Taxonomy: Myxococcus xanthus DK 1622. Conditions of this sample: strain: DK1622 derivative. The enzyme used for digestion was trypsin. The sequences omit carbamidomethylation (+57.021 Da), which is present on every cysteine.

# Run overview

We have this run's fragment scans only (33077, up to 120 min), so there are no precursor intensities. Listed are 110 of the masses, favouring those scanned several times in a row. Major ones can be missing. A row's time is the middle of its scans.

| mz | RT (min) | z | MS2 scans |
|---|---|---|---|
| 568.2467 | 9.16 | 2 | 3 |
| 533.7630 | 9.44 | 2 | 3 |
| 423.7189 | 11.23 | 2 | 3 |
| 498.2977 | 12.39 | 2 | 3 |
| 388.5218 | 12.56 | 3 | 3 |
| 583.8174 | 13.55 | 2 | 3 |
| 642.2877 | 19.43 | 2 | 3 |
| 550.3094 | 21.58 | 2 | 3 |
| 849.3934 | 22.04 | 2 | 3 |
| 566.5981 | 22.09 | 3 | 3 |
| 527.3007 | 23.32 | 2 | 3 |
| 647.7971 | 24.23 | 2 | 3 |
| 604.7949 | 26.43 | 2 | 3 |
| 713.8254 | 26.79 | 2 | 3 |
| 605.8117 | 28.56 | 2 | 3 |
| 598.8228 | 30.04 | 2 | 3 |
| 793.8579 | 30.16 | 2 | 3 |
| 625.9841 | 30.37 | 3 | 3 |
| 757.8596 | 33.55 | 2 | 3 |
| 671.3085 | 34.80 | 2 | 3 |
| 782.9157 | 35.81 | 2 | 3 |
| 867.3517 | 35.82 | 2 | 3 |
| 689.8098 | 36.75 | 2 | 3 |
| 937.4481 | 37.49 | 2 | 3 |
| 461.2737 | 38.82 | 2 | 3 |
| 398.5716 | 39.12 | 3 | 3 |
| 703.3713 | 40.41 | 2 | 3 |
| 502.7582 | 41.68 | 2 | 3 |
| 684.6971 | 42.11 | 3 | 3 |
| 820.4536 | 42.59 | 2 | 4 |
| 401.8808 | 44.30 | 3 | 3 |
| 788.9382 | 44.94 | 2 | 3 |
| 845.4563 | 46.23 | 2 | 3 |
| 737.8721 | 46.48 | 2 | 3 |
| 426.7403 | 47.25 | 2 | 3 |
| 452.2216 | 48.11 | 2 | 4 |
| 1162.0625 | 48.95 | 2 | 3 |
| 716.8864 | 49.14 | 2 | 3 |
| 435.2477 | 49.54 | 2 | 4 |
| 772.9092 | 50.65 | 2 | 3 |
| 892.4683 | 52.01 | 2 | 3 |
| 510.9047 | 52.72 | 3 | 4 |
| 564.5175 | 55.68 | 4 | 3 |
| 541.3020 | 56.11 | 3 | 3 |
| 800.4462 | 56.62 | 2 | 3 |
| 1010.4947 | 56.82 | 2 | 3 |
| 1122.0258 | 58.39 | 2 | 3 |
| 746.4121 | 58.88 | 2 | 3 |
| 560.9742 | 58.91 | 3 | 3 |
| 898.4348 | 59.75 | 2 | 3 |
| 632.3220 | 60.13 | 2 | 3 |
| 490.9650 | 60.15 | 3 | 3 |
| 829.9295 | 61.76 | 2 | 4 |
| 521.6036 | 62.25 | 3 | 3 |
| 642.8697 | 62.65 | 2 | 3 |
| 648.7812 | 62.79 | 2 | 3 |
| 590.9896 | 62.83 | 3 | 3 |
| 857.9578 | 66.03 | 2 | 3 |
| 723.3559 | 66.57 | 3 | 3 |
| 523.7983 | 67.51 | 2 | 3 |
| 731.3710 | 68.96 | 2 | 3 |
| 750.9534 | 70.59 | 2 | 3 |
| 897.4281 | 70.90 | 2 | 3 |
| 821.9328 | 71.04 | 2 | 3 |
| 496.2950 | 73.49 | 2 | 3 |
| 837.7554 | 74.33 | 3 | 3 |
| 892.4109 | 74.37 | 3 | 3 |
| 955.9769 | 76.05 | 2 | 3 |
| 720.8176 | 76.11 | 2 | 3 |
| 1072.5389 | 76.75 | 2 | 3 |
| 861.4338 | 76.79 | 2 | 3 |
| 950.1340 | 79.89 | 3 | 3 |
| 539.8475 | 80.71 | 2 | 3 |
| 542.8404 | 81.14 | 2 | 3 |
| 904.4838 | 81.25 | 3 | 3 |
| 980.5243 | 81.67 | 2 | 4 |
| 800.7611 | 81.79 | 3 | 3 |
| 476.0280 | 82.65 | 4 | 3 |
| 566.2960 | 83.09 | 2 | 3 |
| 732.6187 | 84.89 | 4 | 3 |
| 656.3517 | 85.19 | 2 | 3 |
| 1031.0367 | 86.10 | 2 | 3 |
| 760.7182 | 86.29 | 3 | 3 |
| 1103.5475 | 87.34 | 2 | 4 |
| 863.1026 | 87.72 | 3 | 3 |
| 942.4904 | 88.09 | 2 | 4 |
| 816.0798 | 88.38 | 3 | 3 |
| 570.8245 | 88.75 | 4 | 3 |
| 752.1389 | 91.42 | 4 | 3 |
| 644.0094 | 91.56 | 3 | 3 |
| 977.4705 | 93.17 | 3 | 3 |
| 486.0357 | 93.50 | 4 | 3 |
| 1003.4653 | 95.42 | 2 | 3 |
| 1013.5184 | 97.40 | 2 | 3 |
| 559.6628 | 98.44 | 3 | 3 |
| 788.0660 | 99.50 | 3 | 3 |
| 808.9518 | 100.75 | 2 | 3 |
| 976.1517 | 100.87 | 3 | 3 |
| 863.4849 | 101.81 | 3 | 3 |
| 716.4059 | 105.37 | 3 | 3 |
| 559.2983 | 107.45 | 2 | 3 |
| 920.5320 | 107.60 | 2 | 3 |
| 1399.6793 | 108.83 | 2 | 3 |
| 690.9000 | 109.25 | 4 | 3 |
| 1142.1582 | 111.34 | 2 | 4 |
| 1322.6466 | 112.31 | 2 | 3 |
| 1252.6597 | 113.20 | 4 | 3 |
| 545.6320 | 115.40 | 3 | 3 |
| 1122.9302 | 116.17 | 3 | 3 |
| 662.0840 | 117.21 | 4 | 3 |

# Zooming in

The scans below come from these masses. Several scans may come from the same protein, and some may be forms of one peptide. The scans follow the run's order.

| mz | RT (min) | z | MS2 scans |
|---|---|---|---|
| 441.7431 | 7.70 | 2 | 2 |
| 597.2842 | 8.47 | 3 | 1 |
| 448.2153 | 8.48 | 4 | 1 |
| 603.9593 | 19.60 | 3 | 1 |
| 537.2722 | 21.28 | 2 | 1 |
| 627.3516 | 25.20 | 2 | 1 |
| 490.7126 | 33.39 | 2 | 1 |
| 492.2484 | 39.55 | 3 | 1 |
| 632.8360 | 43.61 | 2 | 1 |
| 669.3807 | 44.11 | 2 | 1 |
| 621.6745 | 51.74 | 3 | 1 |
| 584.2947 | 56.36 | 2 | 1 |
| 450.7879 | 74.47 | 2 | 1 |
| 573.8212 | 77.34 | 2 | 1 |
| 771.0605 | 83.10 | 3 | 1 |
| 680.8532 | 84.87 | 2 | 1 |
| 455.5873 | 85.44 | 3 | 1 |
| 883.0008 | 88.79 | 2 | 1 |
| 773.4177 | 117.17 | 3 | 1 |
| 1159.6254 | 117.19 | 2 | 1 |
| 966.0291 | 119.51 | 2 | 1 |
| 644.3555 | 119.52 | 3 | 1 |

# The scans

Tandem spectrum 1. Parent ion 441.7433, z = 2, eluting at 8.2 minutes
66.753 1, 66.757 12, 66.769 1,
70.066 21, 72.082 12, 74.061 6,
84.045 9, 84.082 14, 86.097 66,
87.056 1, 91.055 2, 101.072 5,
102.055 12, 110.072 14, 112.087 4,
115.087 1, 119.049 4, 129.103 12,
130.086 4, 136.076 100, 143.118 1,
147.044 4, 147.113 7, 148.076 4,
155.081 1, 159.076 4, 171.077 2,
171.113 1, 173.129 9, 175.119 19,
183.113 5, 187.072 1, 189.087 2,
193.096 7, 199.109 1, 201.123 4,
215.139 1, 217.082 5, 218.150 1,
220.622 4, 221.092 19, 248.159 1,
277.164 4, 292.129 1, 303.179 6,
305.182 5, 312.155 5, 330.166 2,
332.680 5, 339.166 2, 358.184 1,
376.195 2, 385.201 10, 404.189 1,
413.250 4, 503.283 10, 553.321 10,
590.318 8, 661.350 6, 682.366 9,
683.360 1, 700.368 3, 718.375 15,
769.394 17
Identified fragments:
175.119,y1+ +R
303.179,y2+ +Q
553.321,y4+ +LH
277.164,y4++
682.366,y5+ +E
769.394,y6+ +S
385.201,y6++
201.123,b2+ +LS
330.166,b3+ +E
332.680,y5-H2O++
376.195,y6-H2O++
183.113,b2-H2O+
312.155,b3-H2O+
173.129,a2+
84.045,imm. E-H2O
86.097,imm. L/I
101.072,imm. Q
102.055,imm. E
110.072,imm. H
112.087,imm. R-NH3
Sequence: LSELHQR, firm
Protein: Peptidase, M19 (Membrane dipeptidase) family (MXAN_3273, Q1D7A1)
Looks chimeric with: YGASPTSAK/2 at m/z 441.22, with y1+ 147.113, y2+ 218.150, b2+ 221.092, b3+ 292.129, y3+ 305.182, y5+ 503.283, y6+ 590.318, y7+ 661.350, y8+ 718.375

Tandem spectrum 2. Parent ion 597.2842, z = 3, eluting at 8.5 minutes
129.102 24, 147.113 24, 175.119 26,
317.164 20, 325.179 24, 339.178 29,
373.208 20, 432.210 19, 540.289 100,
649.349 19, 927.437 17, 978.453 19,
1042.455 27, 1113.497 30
Identified fragments:
147.113,y1+ +K
649.349,y5+
325.179,y5++
927.437,y7+ +YD
1042.455,y8+ +D
1113.497,y9+ +A
540.289,b6+
339.178,b7++ +H
432.210,b9++ +AD
129.102,y1-H2O+
Sequence: RGGAPTHADYDCRSVK, good
Protein: Matrix-associated zinc metalloprotease FibA (fibA, Q1CZD2)

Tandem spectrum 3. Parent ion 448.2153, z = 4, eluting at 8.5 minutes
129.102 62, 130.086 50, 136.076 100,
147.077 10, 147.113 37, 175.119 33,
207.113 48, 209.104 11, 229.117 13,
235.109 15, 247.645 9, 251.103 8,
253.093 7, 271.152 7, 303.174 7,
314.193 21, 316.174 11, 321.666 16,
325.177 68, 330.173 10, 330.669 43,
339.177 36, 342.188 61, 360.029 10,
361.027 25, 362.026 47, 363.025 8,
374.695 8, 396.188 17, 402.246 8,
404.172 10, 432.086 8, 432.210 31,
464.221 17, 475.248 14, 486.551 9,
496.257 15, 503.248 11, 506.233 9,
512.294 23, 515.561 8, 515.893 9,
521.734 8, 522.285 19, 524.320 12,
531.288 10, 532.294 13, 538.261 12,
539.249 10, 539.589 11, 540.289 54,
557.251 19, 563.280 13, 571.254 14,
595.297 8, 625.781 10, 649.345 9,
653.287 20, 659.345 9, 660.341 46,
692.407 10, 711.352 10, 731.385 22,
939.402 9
The same neutral mass as scan 2, at another charge and at about the same time. Shared peaks include scan 2's b6+, b7++, b9++, y1+, y5+ and y5++.
Identified fragments:
147.113,y1+ +K
649.345,y5+
325.177,y5++
464.221,y7++ +YD
521.734,y8++ +D
557.251,y9++ +A
625.781,y10++ +H
271.152,b3+ +RGG
342.188,b4+ +A
540.289,b6+ +PT
339.177,b7++ +H
374.695,b8++ +A
432.210,b9++ +D
571.254,b11++ +YD
486.551,b13+++ +CR
515.561,b14+++ +S
129.102,y1-H2O+
130.086,y1-NH3+
316.174,y5-H2O++
330.173,b7-H2O++
314.193,a4+
512.294,a6+
209.104,internal HA
404.172,internal CRS
136.076,imm. Y
515.893,b14+++ isotope
Sequence: RGGAPTHADYDCRSVK, firm
Protein: Matrix-associated zinc metalloprotease FibA (fibA, Q1CZD2)

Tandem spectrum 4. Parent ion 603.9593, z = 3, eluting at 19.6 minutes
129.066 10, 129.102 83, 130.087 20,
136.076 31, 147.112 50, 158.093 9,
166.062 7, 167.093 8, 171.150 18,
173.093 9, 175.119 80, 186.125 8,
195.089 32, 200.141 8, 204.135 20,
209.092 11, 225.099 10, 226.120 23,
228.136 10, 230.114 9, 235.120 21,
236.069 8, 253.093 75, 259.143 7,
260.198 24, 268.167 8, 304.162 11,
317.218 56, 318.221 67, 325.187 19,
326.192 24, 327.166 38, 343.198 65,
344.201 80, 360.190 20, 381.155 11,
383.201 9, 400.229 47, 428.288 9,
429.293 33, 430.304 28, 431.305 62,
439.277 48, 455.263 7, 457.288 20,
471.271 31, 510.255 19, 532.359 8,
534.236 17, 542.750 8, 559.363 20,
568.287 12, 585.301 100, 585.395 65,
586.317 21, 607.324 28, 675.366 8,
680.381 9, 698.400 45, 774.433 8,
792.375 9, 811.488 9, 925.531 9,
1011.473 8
Identified fragments:
175.119,y1+ +R
400.229,y4+ +PAG
471.271,y5+ +A
585.301,y6+ +N
698.400,y7+ +I
811.488,y8+ +L
925.531,y9+ +N
607.324,y11++ +KC
253.093,b2+ +DH
381.155,b3+ +Q
158.093,y1-NH3+
383.201,y4-NH3+
568.287,y6-NH3+
225.099,a2+
226.120,internal PAG
455.263,internal NLIN
Sequence: DHQSEKCNLINAPAGR, firm
Protein: Matrix-associated zinc metalloprotease FibA (fibA, Q1CZD2)

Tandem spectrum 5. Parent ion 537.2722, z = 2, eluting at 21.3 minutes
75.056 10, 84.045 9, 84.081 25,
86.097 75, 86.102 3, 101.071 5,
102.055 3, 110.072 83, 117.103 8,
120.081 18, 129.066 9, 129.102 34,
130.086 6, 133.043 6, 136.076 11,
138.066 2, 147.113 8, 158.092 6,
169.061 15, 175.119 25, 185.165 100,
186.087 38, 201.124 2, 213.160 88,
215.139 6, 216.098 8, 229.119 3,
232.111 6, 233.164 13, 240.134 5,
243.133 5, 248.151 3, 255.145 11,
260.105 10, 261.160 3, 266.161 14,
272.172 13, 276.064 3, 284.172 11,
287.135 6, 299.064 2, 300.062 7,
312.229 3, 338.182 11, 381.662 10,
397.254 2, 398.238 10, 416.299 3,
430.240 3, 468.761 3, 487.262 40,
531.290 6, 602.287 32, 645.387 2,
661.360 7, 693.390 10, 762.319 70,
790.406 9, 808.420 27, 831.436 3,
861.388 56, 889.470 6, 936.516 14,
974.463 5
Identified fragments:
175.119,y1+ +R
272.172,y2+ +P
430.240,y4+ +GT
487.262,y5+ +G
602.287,y6+ +D
762.319,y7+ +C
381.662,y7++
861.388,y8+ +V
974.463,y9+ +L
213.160,b2+ +VL
312.229,b3+ +V
158.092,y1-NH3+
255.145,y2-NH3+
185.165,a2+
216.098,internal GGT
232.111,internal VC-CO
260.105,internal VC
276.064,internal CD
86.097,imm. L/I
133.043,imm. C(cam)
Sequence: VLVCDGGTPR, firm
Protein: Pyridine nucleotide-disulphide oxidoreductase domain protein (MXAN_0444, Q1DF59)

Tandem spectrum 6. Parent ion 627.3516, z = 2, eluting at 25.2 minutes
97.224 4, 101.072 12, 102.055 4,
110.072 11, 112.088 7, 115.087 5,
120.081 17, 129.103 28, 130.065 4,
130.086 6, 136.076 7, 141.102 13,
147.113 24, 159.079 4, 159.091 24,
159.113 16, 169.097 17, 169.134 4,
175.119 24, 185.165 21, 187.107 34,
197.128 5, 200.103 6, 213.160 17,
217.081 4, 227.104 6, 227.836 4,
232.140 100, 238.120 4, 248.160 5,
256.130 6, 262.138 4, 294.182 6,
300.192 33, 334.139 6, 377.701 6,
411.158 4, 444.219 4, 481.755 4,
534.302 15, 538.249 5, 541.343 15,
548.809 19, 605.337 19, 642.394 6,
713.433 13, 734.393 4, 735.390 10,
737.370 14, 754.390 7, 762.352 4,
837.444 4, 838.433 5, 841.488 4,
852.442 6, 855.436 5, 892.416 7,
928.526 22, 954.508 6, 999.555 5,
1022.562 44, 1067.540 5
Identified fragments:
175.119,y1+ +R
232.140,y2+ +G
444.219,y4+ +PD
754.390,y7+ +PGR
377.701,y7++
855.436,y8+ +T
954.508,y9+ +V
534.302,y10++ +L
187.107,b2+ +SV
300.192,b3+ +L
1022.562,b10+
737.370,y7-NH3+
169.097,b2-H2O+
159.113,a2+
185.165,internal VL-CO
213.160,internal VL
238.120,internal TPG-H2O
256.130,internal TPG
112.088,imm. R-NH3
Sequence: SVLVTPGRPDGR, firm
Protein: TPR domain protein (MXAN_6052, Q1CZI6)

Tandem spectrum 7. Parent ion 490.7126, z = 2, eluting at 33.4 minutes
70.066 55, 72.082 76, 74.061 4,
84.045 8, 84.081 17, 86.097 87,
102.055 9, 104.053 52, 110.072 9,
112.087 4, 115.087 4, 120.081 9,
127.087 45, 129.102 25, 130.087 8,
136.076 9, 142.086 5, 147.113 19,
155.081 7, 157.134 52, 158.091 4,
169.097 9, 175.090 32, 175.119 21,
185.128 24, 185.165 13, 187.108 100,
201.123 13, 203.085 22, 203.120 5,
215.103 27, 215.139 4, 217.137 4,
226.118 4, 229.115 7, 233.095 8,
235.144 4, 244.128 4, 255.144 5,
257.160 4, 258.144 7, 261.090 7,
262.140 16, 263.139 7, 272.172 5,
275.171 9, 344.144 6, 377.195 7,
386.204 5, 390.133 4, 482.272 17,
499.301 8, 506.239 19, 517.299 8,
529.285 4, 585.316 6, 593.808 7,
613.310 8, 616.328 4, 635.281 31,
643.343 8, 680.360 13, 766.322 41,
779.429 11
Identified fragments:
175.119,y1+ +R
377.195,y3+ +MA
506.239,y4+ +E
635.281,y5+ +E
766.322,y6+ +M
215.103,b2+ +DV
158.091,y1-NH3+
187.108,a2+
390.133,internal MEE
72.082,imm. V
84.045,imm. E-H2O
102.055,imm. E
104.053,imm. M
112.087,imm. R-NH3
Sequence: DVMEEMAR, firm
Protein: Peptidase, M19 (Membrane dipeptidase) family (MXAN_3273, Q1D7A1)

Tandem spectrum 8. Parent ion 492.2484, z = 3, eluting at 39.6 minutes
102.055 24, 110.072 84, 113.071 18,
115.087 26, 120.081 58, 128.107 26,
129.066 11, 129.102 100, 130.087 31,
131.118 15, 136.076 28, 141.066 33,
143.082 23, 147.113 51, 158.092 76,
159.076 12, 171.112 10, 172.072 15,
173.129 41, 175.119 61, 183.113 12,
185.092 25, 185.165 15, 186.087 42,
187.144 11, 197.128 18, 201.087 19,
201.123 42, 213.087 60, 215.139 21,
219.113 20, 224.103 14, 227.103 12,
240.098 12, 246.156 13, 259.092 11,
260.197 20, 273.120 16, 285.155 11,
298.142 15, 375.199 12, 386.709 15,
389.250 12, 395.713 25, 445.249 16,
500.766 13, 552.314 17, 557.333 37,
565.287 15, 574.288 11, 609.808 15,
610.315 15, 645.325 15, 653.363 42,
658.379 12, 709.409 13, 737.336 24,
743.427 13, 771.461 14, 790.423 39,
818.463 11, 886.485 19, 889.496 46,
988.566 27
Identified fragments:
175.119,y1+ +R
389.250,y3+ +LT
552.314,y4+ +Y
653.363,y5+ +T
790.423,y6+ +H
395.713,y6++
889.496,y7+ +V
445.249,y7++
574.288,y9++ +EE
609.808,y10++ +A
645.325,y11++ +A
186.087,b2+ +NA
386.709,y6-H2O++
500.766,y8-H2O++
565.287,y9-H2O++
240.098,b3-NH3+
158.092,a2+
102.055,imm. E
110.072,imm. H
136.076,imm. Y
610.315,y10++ isotope
Sequence: NAAAEEVHTYLTR, firm
Protein: Pyridine nucleotide-disulphide oxidoreductase domain protein (MXAN_0444, Q1DF59)

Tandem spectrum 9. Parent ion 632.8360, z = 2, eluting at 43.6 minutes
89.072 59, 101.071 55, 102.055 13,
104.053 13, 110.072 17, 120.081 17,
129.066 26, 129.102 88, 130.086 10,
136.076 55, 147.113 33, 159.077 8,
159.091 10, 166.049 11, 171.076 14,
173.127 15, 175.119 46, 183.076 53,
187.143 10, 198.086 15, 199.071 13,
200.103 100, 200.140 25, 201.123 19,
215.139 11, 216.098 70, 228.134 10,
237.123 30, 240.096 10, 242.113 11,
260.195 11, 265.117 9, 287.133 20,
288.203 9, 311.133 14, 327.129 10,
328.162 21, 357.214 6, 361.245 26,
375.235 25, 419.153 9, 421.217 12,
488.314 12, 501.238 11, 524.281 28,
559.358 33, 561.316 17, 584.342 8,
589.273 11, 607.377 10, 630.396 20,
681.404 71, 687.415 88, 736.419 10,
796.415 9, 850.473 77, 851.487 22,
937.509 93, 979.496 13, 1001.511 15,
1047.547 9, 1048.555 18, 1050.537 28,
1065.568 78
Identified fragments:
175.119,y1+ +R
288.203,y2+ +L
375.235,y3+ +S
488.314,y4+ +L
559.358,y5+ +A
630.396,y6+ +A
687.415,y7+ +G
850.473,y8+ +Y
937.509,y9+ +S
1065.568,y10+ +Q
200.103,b2+ +AQ
328.162,b3+ +Q
524.281,y10-H2O++
183.076,b2-NH3+
311.133,b3-NH3+
129.066,internal GA
173.127,internal LS-CO
201.123,internal LS
101.071,imm. Q
136.076,imm. Y
Sequence: AQQSYGAALSLR, firm
Protein: TPR domain protein (MXAN_6052, Q1CZI6)
Looks chimeric with: TNAENEFVTIK/2 at m/z 633.32, with y1+ 147.113, b2+ 216.098, y2+ 260.195, b3+ 287.133, y3+ 361.245, y5+ 607.377, y6+ 736.419

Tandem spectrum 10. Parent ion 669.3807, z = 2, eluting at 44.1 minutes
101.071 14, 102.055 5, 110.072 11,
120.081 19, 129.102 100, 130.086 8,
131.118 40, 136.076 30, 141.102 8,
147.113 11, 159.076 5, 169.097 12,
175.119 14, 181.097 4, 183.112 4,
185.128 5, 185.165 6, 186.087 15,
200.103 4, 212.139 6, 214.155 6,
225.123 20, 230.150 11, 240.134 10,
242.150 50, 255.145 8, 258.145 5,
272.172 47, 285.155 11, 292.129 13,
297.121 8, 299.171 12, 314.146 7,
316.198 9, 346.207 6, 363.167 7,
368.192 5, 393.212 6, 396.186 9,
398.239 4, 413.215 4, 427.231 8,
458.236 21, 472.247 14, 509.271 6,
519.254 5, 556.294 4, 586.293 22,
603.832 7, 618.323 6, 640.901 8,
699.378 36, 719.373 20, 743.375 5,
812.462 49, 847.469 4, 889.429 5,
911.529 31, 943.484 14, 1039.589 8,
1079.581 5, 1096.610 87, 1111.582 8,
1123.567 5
Identified fragments:
175.119,y1+ +R
272.172,y2+ +P
458.236,y4+ +GE
586.293,y5+ +Q
699.378,y6+ +L
812.462,y7+ +L
911.529,y8+ +V
1039.589,y9+ +Q
1096.610,y10+ +G
242.150,b2+ +LQ
299.171,b3+ +G
427.231,b4+ +Q
255.145,y2-NH3+
1079.581,y10-NH3+
603.832,y11-H2O++
225.123,b2-NH3+
509.271,b5-NH3+
214.155,a2+
186.087,internal QG
285.155,internal GQV
314.146,internal QGQ
398.239,internal GQVL
413.215,internal QGQV
101.071,imm. Q
102.055,imm. E
Sequence: LQGQVLLQGEPR, firm
Protein: Class II glutamine amidotransferase domain protein (MXAN_2748, Q1D8Q8)
Looks chimeric with: TKYQAAGYFEKPFEAQK/3 at m/z 669.34, with y1+ 147.113, b2+ 230.150, y3+ 346.207, b3+ 393.212, y6+ 719.373, y7+ 847.469

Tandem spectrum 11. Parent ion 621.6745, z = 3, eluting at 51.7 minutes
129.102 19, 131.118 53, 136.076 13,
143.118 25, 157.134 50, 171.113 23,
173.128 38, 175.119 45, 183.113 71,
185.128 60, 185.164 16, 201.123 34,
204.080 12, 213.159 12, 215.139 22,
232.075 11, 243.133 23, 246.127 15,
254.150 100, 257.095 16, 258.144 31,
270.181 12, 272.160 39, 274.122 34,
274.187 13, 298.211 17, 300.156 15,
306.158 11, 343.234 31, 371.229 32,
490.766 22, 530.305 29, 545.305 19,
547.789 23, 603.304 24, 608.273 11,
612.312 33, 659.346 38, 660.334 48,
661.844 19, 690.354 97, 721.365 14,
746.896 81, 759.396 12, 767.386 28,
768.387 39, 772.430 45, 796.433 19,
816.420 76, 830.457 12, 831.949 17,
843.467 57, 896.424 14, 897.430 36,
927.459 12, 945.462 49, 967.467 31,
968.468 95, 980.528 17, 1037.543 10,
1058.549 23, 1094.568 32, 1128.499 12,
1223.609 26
Identified fragments:
175.119,y1+ +R
530.305,y5+
659.346,y6+ +E
772.430,y7+ +I
843.467,y8+ +A
980.528,y9+ +H
490.766,y9++
1037.543,y10+ +G
1094.568,y11+ +G
547.789,y11++
1223.609,y12+ +E
612.312,y12++
661.844,y13++ +V
690.354,y14++ +G
746.896,y15++ +L
796.433,y16++ +V
831.949,y17++ +A
201.123,b2+ +LS
272.160,b3+ +A
371.229,b4+ +V
603.304,y12-H2O++
183.113,b2-H2O+
254.150,b3-H2O+
173.128,a2+
343.234,a4+
143.118,internal AV-CO
157.134,internal AI-CO
171.113,internal AV
185.128,internal AI
185.164,internal VL-CO
213.159,internal VL
215.139,internal IE-CO
243.133,internal IE
258.144,internal SAV
270.181,internal VLG
300.156,internal IEG
Sequence: LSAVLGVEGGHAIEGQVAR, firm
Protein: Peptidase, M19 (Membrane dipeptidase) family (MXAN_3273, Q1D7A1)

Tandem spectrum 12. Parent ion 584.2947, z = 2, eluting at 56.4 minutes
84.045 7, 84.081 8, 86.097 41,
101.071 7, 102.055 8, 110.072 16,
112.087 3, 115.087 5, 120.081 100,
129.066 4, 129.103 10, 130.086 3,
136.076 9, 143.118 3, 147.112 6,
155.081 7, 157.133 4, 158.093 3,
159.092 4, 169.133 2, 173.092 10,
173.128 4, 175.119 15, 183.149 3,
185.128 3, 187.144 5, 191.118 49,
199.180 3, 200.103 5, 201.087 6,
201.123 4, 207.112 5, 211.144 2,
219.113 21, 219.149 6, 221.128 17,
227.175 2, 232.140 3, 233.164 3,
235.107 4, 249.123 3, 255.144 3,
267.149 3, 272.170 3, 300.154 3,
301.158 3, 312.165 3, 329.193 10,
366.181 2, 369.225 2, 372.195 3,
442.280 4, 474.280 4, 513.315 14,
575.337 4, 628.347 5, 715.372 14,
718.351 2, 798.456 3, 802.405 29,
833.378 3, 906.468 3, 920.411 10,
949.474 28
Identified fragments:
175.119,y1+ +R
272.170,y2+ +P
329.193,y3+ +G
442.280,y4+ +L
513.315,y5+ +A
628.347,y6+ +D
715.372,y7+ +S
802.405,y8+ +S
949.474,y9+ +F
219.113,b2+ +AF
366.181,b3+ +F
158.093,y1-NH3+
255.144,y2-NH3+
312.165,y3-NH3+
191.118,a2+
155.081,internal GP
157.133,internal AL-CO
185.128,internal AL
207.112,internal FS-CO
235.107,internal FS
300.154,internal DAL
86.097,imm. L/I
112.087,imm. R-NH3
120.081,imm. F
Sequence: AFFSSDALGPR, firm
Protein: Uncharacterized protein (MXAN_3120, Q1D7Q0)

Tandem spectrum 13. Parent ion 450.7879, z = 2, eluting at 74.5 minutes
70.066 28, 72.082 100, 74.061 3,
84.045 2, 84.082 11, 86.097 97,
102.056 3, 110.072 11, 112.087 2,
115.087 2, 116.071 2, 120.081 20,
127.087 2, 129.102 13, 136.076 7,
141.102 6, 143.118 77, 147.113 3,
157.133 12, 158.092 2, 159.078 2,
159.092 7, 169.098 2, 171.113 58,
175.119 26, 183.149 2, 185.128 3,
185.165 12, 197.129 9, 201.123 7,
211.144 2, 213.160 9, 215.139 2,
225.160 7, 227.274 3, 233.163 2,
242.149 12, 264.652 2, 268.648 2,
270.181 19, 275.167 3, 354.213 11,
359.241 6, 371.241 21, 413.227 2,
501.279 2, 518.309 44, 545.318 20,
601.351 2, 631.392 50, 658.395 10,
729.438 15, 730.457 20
Identified fragments:
175.119,y1+ +R
371.241,y3+ +PV
518.309,y4+ +F
631.392,y5+ +L
730.457,y6+ +V
171.113,b2+ +GL
270.181,b3+ +V
158.092,y1-NH3+
354.213,y3-NH3+
501.279,y4-NH3+
143.118,a2+
185.165,internal LV-CO
197.129,internal PV
213.160,internal LV
70.066,imm. P
72.082,imm. V
86.097,imm. L/I
112.087,imm. R-NH3
120.081,imm. F
Sequence: GLVLFPVR, firm
Protein: Uncharacterized protein (MXAN_3120, Q1D7Q0)
Looks chimeric with: GLALWLAR/2 at m/z 450.28, with b3+ 242.149, y3+ 359.241, y4+ 545.318, y6+ 729.438

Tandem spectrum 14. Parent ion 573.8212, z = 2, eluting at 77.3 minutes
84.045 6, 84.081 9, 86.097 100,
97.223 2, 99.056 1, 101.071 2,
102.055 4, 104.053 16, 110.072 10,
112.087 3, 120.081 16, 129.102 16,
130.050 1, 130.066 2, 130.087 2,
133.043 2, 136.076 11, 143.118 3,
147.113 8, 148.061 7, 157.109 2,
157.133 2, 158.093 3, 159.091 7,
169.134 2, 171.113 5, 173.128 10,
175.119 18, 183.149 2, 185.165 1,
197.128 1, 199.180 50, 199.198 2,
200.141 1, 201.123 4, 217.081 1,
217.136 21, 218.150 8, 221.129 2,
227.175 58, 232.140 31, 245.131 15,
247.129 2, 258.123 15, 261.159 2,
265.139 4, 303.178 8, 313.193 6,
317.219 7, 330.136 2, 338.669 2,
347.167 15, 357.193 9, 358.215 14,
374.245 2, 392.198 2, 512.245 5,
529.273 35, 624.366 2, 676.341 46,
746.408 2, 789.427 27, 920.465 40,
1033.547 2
Identified fragments:
175.119,y1+ +R
303.178,y3+ +GA
529.273,y5+ +PE
265.139,y5++
676.341,y6+ +F
789.427,y7+ +I
920.465,y8+ +M
1033.547,y9+ +L
227.175,b2+ +LL
358.215,b3+ +M
157.109,y1-H2O+
158.093,y1-NH3+
512.245,y5-NH3+
199.180,a2+
217.136,internal LM-CO
245.131,internal LM
261.159,internal IF
392.198,internal MIF
84.045,imm. E-H2O
86.097,imm. L/I
102.055,imm. E
104.053,imm. M
112.087,imm. R-NH3
120.081,imm. F
Sequence: LLMIFPEGAR, firm
Protein: Acyltransferase domain protein (MXAN_1596, Q1DBX5)

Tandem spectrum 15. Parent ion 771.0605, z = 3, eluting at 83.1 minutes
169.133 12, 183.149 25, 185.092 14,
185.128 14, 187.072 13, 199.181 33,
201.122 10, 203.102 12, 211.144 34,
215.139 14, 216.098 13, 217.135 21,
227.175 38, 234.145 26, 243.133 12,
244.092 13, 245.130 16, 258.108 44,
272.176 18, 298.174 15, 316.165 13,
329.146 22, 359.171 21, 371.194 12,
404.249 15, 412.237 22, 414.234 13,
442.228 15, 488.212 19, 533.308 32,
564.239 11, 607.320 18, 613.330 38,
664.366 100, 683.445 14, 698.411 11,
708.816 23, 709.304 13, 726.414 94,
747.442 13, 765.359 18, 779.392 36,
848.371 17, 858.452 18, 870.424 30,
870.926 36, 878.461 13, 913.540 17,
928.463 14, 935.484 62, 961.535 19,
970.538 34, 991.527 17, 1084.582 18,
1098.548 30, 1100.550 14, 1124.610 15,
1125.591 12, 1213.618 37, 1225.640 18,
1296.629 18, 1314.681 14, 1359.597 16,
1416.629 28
Identified fragments:
234.145,y2+ +SK
404.249,y4+ +GI
664.366,y6+ +PY
779.392,y7+ +D
878.461,y8+ +V
935.484,y9+ +G
1098.548,y10+ +Y
613.330,b5+
726.414,b6+ +L
412.237,b7++ +P
970.538,b8+ +F
1084.582,b9+ +N
1213.618,b10+ +E
607.320,b10++
359.171,internal PFN
488.212,internal PFNE
Sequence: VDRLELPFNEYGVDPYGISK, firm
Protein: Acyltransferase domain protein (MXAN_1596, Q1DBX5)

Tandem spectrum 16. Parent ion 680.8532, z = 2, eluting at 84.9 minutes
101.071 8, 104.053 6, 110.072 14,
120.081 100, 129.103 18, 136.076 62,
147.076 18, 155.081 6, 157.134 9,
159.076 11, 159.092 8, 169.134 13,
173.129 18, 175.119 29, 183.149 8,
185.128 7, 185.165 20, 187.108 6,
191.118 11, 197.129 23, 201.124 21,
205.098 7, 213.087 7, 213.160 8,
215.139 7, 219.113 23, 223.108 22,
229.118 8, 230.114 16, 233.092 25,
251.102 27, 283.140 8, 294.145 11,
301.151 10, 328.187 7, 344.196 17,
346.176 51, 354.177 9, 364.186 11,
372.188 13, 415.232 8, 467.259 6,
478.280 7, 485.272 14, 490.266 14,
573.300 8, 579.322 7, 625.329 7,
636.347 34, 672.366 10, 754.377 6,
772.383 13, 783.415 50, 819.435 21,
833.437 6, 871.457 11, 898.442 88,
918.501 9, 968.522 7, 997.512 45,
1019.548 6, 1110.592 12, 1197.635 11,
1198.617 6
Identified fragments:
175.119,y1+ +R
478.280,y4+ +GFV
579.322,y5+ +T
636.347,y6+ +G
783.415,y7+ +F
898.442,y8+ +D
997.512,y9+ +V
1110.592,y10+ +L
1197.635,y11+ +S
251.102,b2+ +YS
364.186,b3+ +L
233.092,b2-H2O+
346.176,b3-H2O+
223.108,a2+
159.076,internal GT
173.129,internal SL-CO
185.165,internal LV-CO
201.124,internal SL
205.098,internal FG
213.160,internal LV
328.187,internal LVD
120.081,imm. F
136.076,imm. Y
Sequence: YSLVDFGTGFVR, good
Protein: Acyltransferase domain protein (MXAN_1596, Q1DBX5)

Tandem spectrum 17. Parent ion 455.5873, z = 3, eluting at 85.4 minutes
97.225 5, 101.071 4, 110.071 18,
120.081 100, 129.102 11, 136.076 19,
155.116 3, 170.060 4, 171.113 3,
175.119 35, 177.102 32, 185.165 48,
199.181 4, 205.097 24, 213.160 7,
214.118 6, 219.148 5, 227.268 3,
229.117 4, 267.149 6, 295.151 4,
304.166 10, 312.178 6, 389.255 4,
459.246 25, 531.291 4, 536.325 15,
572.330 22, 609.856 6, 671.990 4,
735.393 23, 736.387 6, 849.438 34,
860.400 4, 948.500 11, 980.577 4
Identified fragments:
175.119,y1+ +R
312.178,y2+ +H
459.246,y3+ +F
572.330,y4+ +L
735.393,y5+ +Y
849.438,y6+ +N
948.500,y7+ +V
213.160,b2+ +IV
295.151,y2-NH3+
185.165,a2+
177.102,internal GF-CO
205.097,internal GF
214.118,internal VN
304.166,internal VGF
110.071,imm. H
120.081,imm. F
136.076,imm. Y
Sequence: IVGFVNYLFHR, firm
Protein: Acetyltransferase, GNAT family (MXAN_1748, Q1DBH5)

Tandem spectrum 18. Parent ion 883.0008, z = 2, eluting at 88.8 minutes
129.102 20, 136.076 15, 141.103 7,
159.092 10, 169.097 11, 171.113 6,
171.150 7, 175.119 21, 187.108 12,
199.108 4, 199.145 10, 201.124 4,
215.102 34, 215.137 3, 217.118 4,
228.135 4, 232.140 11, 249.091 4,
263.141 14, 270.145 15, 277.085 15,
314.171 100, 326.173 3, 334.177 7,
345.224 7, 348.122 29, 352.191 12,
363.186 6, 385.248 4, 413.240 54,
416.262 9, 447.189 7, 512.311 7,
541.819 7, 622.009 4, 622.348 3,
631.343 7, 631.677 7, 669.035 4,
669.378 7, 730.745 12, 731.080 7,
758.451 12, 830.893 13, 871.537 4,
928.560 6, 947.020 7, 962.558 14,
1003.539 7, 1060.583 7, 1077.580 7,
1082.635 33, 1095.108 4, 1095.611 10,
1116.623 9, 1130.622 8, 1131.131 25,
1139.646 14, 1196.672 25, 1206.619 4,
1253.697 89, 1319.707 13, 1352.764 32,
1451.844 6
Identified fragments:
175.119,y1+ +R
232.140,y2+ +G
345.224,y3+ +L
416.262,y4+ +A
758.451,y8+
871.537,y9+ +L
928.560,y10+ +G
1082.635,y12+ +PG
541.819,y12++
1139.646,y13+ +G
1196.672,y14+ +G
1253.697,y15+ +G
1352.764,y16+ +V
1451.844,y17+ +V
215.102,b2+ +DV
314.171,b3+ +V
413.240,b4+ +V
512.311,b5+ +V
187.108,a2+
171.113,internal GL
171.150,internal VV-CO
199.145,internal VV
201.124,internal LS
228.135,internal GGL
Sequence: DVVVVGGGPGGLSAALALGR, firm
Protein: Pyridine nucleotide-disulphide oxidoreductase domain protein (MXAN_0444, Q1DF59)

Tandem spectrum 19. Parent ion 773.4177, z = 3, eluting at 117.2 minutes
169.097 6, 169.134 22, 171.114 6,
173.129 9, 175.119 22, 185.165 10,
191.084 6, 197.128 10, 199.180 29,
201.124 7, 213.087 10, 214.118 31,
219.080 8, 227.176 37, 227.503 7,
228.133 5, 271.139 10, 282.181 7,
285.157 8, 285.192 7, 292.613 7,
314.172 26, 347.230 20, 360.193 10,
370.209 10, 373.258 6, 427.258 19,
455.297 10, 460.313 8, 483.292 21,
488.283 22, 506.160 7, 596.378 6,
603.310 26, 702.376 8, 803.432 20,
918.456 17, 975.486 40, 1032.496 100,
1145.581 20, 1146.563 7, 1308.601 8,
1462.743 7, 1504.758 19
Identified fragments:
175.119,y1+ +R
373.258,y3+ +VV
488.283,y4+ +D
603.310,y5+ +D
702.376,y6+ +V
803.432,y7+ +T
918.456,y8+ +D
975.486,y9+ +G
1032.496,y10+ +G
1145.581,y11+ +L
1504.758,y14+ +PVY
214.118,b3+ +GGV
370.209,b5+ +VG
483.292,b6+ +I
596.378,b7+ +I
455.297,a6+
169.097,internal AP
169.134,internal PV-CO
171.114,internal GI
173.129,internal TV-CO
197.128,internal PV
199.180,internal II-CO
201.124,internal TV
227.176,internal II
228.133,internal LGG
314.172,internal DVV
360.193,internal PVY
Sequence: GGVVGIIFAPVYLGGDTVDDVVR, firm
Protein: Peptidase, M19 (Membrane dipeptidase) family (MXAN_3273, Q1D7A1)

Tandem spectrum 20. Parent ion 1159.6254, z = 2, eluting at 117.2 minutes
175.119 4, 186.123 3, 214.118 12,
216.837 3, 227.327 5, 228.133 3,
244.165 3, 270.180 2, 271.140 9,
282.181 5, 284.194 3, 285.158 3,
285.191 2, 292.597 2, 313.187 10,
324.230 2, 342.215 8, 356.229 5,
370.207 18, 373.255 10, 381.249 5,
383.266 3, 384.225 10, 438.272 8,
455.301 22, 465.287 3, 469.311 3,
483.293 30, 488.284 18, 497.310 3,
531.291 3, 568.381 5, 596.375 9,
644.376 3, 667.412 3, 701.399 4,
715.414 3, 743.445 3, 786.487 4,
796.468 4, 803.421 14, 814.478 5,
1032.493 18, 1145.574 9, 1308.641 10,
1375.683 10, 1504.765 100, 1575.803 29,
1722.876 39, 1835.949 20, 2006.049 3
The same neutral mass as scan 19, at another charge and at about the same time. The peaks in common include that scan's b7+, y1+, y3+, y4+, y7+, y10+, y11+ and y14+.
Identified fragments:
175.119,y1+ +R
373.255,y3+ +VV
488.284,y4+ +D
803.421,y7+ +TVD
1032.493,y10+ +GGD
1145.574,y11+ +L
1308.641,y12+ +Y
1504.765,y14+ +PV
1575.803,y15+ +A
1722.876,y16+ +F
1835.949,y17+ +I
2006.049,y19+ +GI
214.118,b3+ +GGV
313.187,b4+ +V
370.207,b5+ +G
483.293,b6+ +I
596.375,b7+ +I
743.445,b8+ +F
814.478,b9+ +A
356.229,y3-NH3+
465.287,b6-H2O+
796.468,b9-H2O+
186.123,a3+
285.191,a4+
342.215,a5+
568.381,a7+
786.487,a9+
228.133,internal LGG
270.180,internal VGI
284.194,internal GII
383.266,internal VGII
Sequence: GGVVGIIFAPVYLGGDTVDDVVR, firm
Protein: Peptidase, M19 (Membrane dipeptidase) family (MXAN_3273, Q1D7A1)

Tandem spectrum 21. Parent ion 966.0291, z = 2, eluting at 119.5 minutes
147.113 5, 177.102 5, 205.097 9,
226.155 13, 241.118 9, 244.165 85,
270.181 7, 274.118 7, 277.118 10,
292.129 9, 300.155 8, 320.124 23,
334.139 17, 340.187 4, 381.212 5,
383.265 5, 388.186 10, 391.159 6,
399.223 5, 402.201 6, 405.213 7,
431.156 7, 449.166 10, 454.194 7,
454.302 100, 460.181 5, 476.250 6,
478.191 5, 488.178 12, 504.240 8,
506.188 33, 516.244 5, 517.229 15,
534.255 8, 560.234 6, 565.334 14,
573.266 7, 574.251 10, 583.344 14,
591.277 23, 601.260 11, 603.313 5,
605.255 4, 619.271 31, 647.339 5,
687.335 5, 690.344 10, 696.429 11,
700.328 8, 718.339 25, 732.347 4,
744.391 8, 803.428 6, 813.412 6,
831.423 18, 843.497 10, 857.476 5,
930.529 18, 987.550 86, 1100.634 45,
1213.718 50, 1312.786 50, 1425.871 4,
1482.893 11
Identified fragments:
147.113,y1+ +K
244.165,y2+ +P
454.302,y4+ +PL
583.344,y5+ +E
696.429,y6+ +L
843.497,y7+ +F
930.529,y8+ +S
987.550,y9+ +G
1100.634,y10+ +I
1213.718,y11+ +L
1312.786,y12+ +V
1425.871,y13+ +I
1482.893,y14+ +G
320.124,b3+ +DGF
449.166,b4+ +E
506.188,b5+ +G
619.271,b6+ +I
718.339,b7+ +V
831.423,b8+ +L
226.155,y2-H2O+
565.334,y5-H2O+
431.156,b4-H2O+
488.178,b5-H2O+
601.260,b6-H2O+
700.328,b7-H2O+
813.412,b8-H2O+
292.129,a3+
478.191,a5+
591.277,a6+
690.344,a7+
803.428,a8+
177.102,internal GF-CO
205.097,internal GF
270.181,internal GIV
277.118,internal FE
300.155,internal EGI
334.139,internal GFE
340.187,internal LEP
383.265,internal GIVL
391.159,internal GFEG
399.223,internal EGIV
405.213,internal IGSF
Sequence: DGFEGIVLIGSFLEPLPK, firm
Protein: Matrix-associated zinc metalloprotease FibA (fibA, Q1CZD2)

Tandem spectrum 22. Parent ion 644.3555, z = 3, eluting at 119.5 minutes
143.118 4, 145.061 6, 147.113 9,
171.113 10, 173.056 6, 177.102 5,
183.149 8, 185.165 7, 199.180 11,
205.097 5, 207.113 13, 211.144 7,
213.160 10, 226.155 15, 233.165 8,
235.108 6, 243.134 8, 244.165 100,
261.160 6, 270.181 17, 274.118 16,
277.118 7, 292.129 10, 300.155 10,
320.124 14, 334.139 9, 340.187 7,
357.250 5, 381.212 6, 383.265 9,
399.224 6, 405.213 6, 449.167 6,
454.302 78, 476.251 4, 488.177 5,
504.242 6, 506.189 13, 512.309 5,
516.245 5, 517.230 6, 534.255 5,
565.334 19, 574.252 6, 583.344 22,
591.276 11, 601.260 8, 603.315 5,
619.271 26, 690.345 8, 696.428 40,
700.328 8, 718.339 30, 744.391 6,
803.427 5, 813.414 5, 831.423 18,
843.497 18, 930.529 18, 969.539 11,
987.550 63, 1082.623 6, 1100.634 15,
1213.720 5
Same neutral mass as scan 21, at another charge and at about the same time. Recurring here: scan 21's y4+, y5+, y6+, y7+, y8+, y9+, y10+ and y11+.
Identified fragments:
147.113,y1+ +K
244.165,y2+ +P
357.250,y3+ +L
454.302,y4+ +P
583.344,y5+ +E
696.428,y6+ +L
843.497,y7+ +F
930.529,y8+ +S
987.550,y9+ +G
1100.634,y10+ +I
1213.720,y11+ +L
173.056,b2+ +DG
320.124,b3+ +F
449.167,b4+ +E
506.189,b5+ +G
619.271,b6+ +I
718.339,b7+ +V
831.423,b8+ +L
226.155,y2-H2O+
565.334,y5-H2O+
969.539,y9-H2O+
1082.623,y10-H2O+
488.177,b5-H2O+
601.260,b6-H2O+
700.328,b7-H2O+
813.414,b8-H2O+
145.061,a2+
292.129,a3+
591.276,a6+
690.345,a7+
803.427,a8+
143.118,internal GI-CO
171.113,internal GI
177.102,internal GF-CO
183.149,internal PL-CO
185.165,internal IV-CO
205.097,internal GF
207.113,internal SF-CO
211.144,internal PL
213.160,internal IV
233.165,internal FL-CO
235.108,internal SF
243.134,internal LE
261.160,internal FL
270.181,internal GIV
277.118,internal FE
300.155,internal EGI
334.139,internal GFE
340.187,internal LEP
383.265,internal GIVL
399.224,internal EGIV
405.213,internal IGSF
Sequence: DGFEGIVLIGSFLEPLPK, firm
Protein: Matrix-associated zinc metalloprotease FibA (fibA, Q1CZD2)

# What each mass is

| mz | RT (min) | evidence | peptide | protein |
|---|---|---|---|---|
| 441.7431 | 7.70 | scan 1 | LSELHQR | Peptidase, M19 (Membrane dipeptidase) family (Q1D7A1) |
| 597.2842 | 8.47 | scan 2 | RGGAPTHADYDCRSVK | fibA |
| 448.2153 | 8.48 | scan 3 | RGGAPTHADYDCRSVK | fibA |
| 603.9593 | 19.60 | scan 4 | DHQSEKCNLINAPAGR | fibA |
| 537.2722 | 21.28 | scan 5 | VLVCDGGTPR | Pyridine nucleotide-disulphide oxidoreductase domain protein (Q1DF59) |
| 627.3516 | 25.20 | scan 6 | SVLVTPGRPDGR | TPR domain protein (Q1CZI6) |
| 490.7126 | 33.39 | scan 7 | DVMEEMAR | Peptidase, M19 (Membrane dipeptidase) family (Q1D7A1) |
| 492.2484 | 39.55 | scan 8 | NAAAEEVHTYLTR | Pyridine nucleotide-disulphide oxidoreductase domain protein (Q1DF59) |
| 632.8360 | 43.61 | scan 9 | AQQSYGAALSLR | TPR domain protein (Q1CZI6) |
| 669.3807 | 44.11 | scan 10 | LQGQVLLQGEPR | Class II glutamine amidotransferase domain protein (Q1D8Q8) |
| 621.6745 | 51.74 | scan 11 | LSAVLGVEGGHAIEGQVAR | Peptidase, M19 (Membrane dipeptidase) family (Q1D7A1) |
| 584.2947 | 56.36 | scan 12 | AFFSSDALGPR | Uncharacterized protein (Q1D7Q0) |
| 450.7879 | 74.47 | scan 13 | GLVLFPVR | Uncharacterized protein (Q1D7Q0) |
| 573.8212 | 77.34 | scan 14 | LLMIFPEGAR | Acyltransferase domain protein (Q1DBX5) |
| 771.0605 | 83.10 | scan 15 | VDRLELPFNEYGVDPYGISK | Acyltransferase domain protein (Q1DBX5) |
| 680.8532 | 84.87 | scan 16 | YSLVDFGTGFVR | Acyltransferase domain protein (Q1DBX5) |
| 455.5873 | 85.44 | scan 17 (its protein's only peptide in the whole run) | IVGFVNYLFHR | Acetyltransferase, GNAT family (Q1DBH5) (rests on one peptide) |
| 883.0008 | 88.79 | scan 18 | DVVVVGGGPGGLSAALALGR | Pyridine nucleotide-disulphide oxidoreductase domain protein (Q1DF59) |
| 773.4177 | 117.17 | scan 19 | GGVVGIIFAPVYLGGDTVDDVVR | Peptidase, M19 (Membrane dipeptidase) family (Q1D7A1) |
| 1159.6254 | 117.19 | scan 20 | GGVVGIIFAPVYLGGDTVDDVVR | Peptidase, M19 (Membrane dipeptidase) family (Q1D7A1) |
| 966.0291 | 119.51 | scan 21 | DGFEGIVLIGSFLEPLPK | fibA |
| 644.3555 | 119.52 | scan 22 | DGFEGIVLIGSFLEPLPK | fibA |

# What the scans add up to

- Scans 1, 7, 11, 19 and 20: 4 peptides of Peptidase, M19 (Membrane dipeptidase) family (MXAN_3273, Q1D7A1). These scans cover residues 141-166, 200-207 and 262-284 of its 354 residues.
- Scans 2, 3, 4, 21 and 22: 3 peptides of Matrix-associated zinc metalloprotease FibA (fibA, Q1CZD2). These scans cover residues 686-717 and 727-744 of its 744 residues.
- Scans 5, 8 and 18: 3 peptides of Pyridine nucleotide-disulphide oxidoreductase domain protein (MXAN_0444, Q1DF59). These scans cover residues 48-67 and 72-94 of its 349 residues.
- Scans 6 and 9: 2 peptides of TPR domain protein (MXAN_6052, Q1CZI6). These scans cover residues 231-242 and 307-318 of its 485 residues.
- Scans 12 and 13: 2 peptides of Uncharacterized protein (MXAN_3120, Q1D7Q0). These scans cover residues 89-96 and 184-194 of its 239 residues.
- Scans 14, 15 and 16: 3 peptides of Acyltransferase domain protein (MXAN_1596, Q1DBX5). These scans cover residues 52-71, 176-185 and 195-206 of its 314 residues.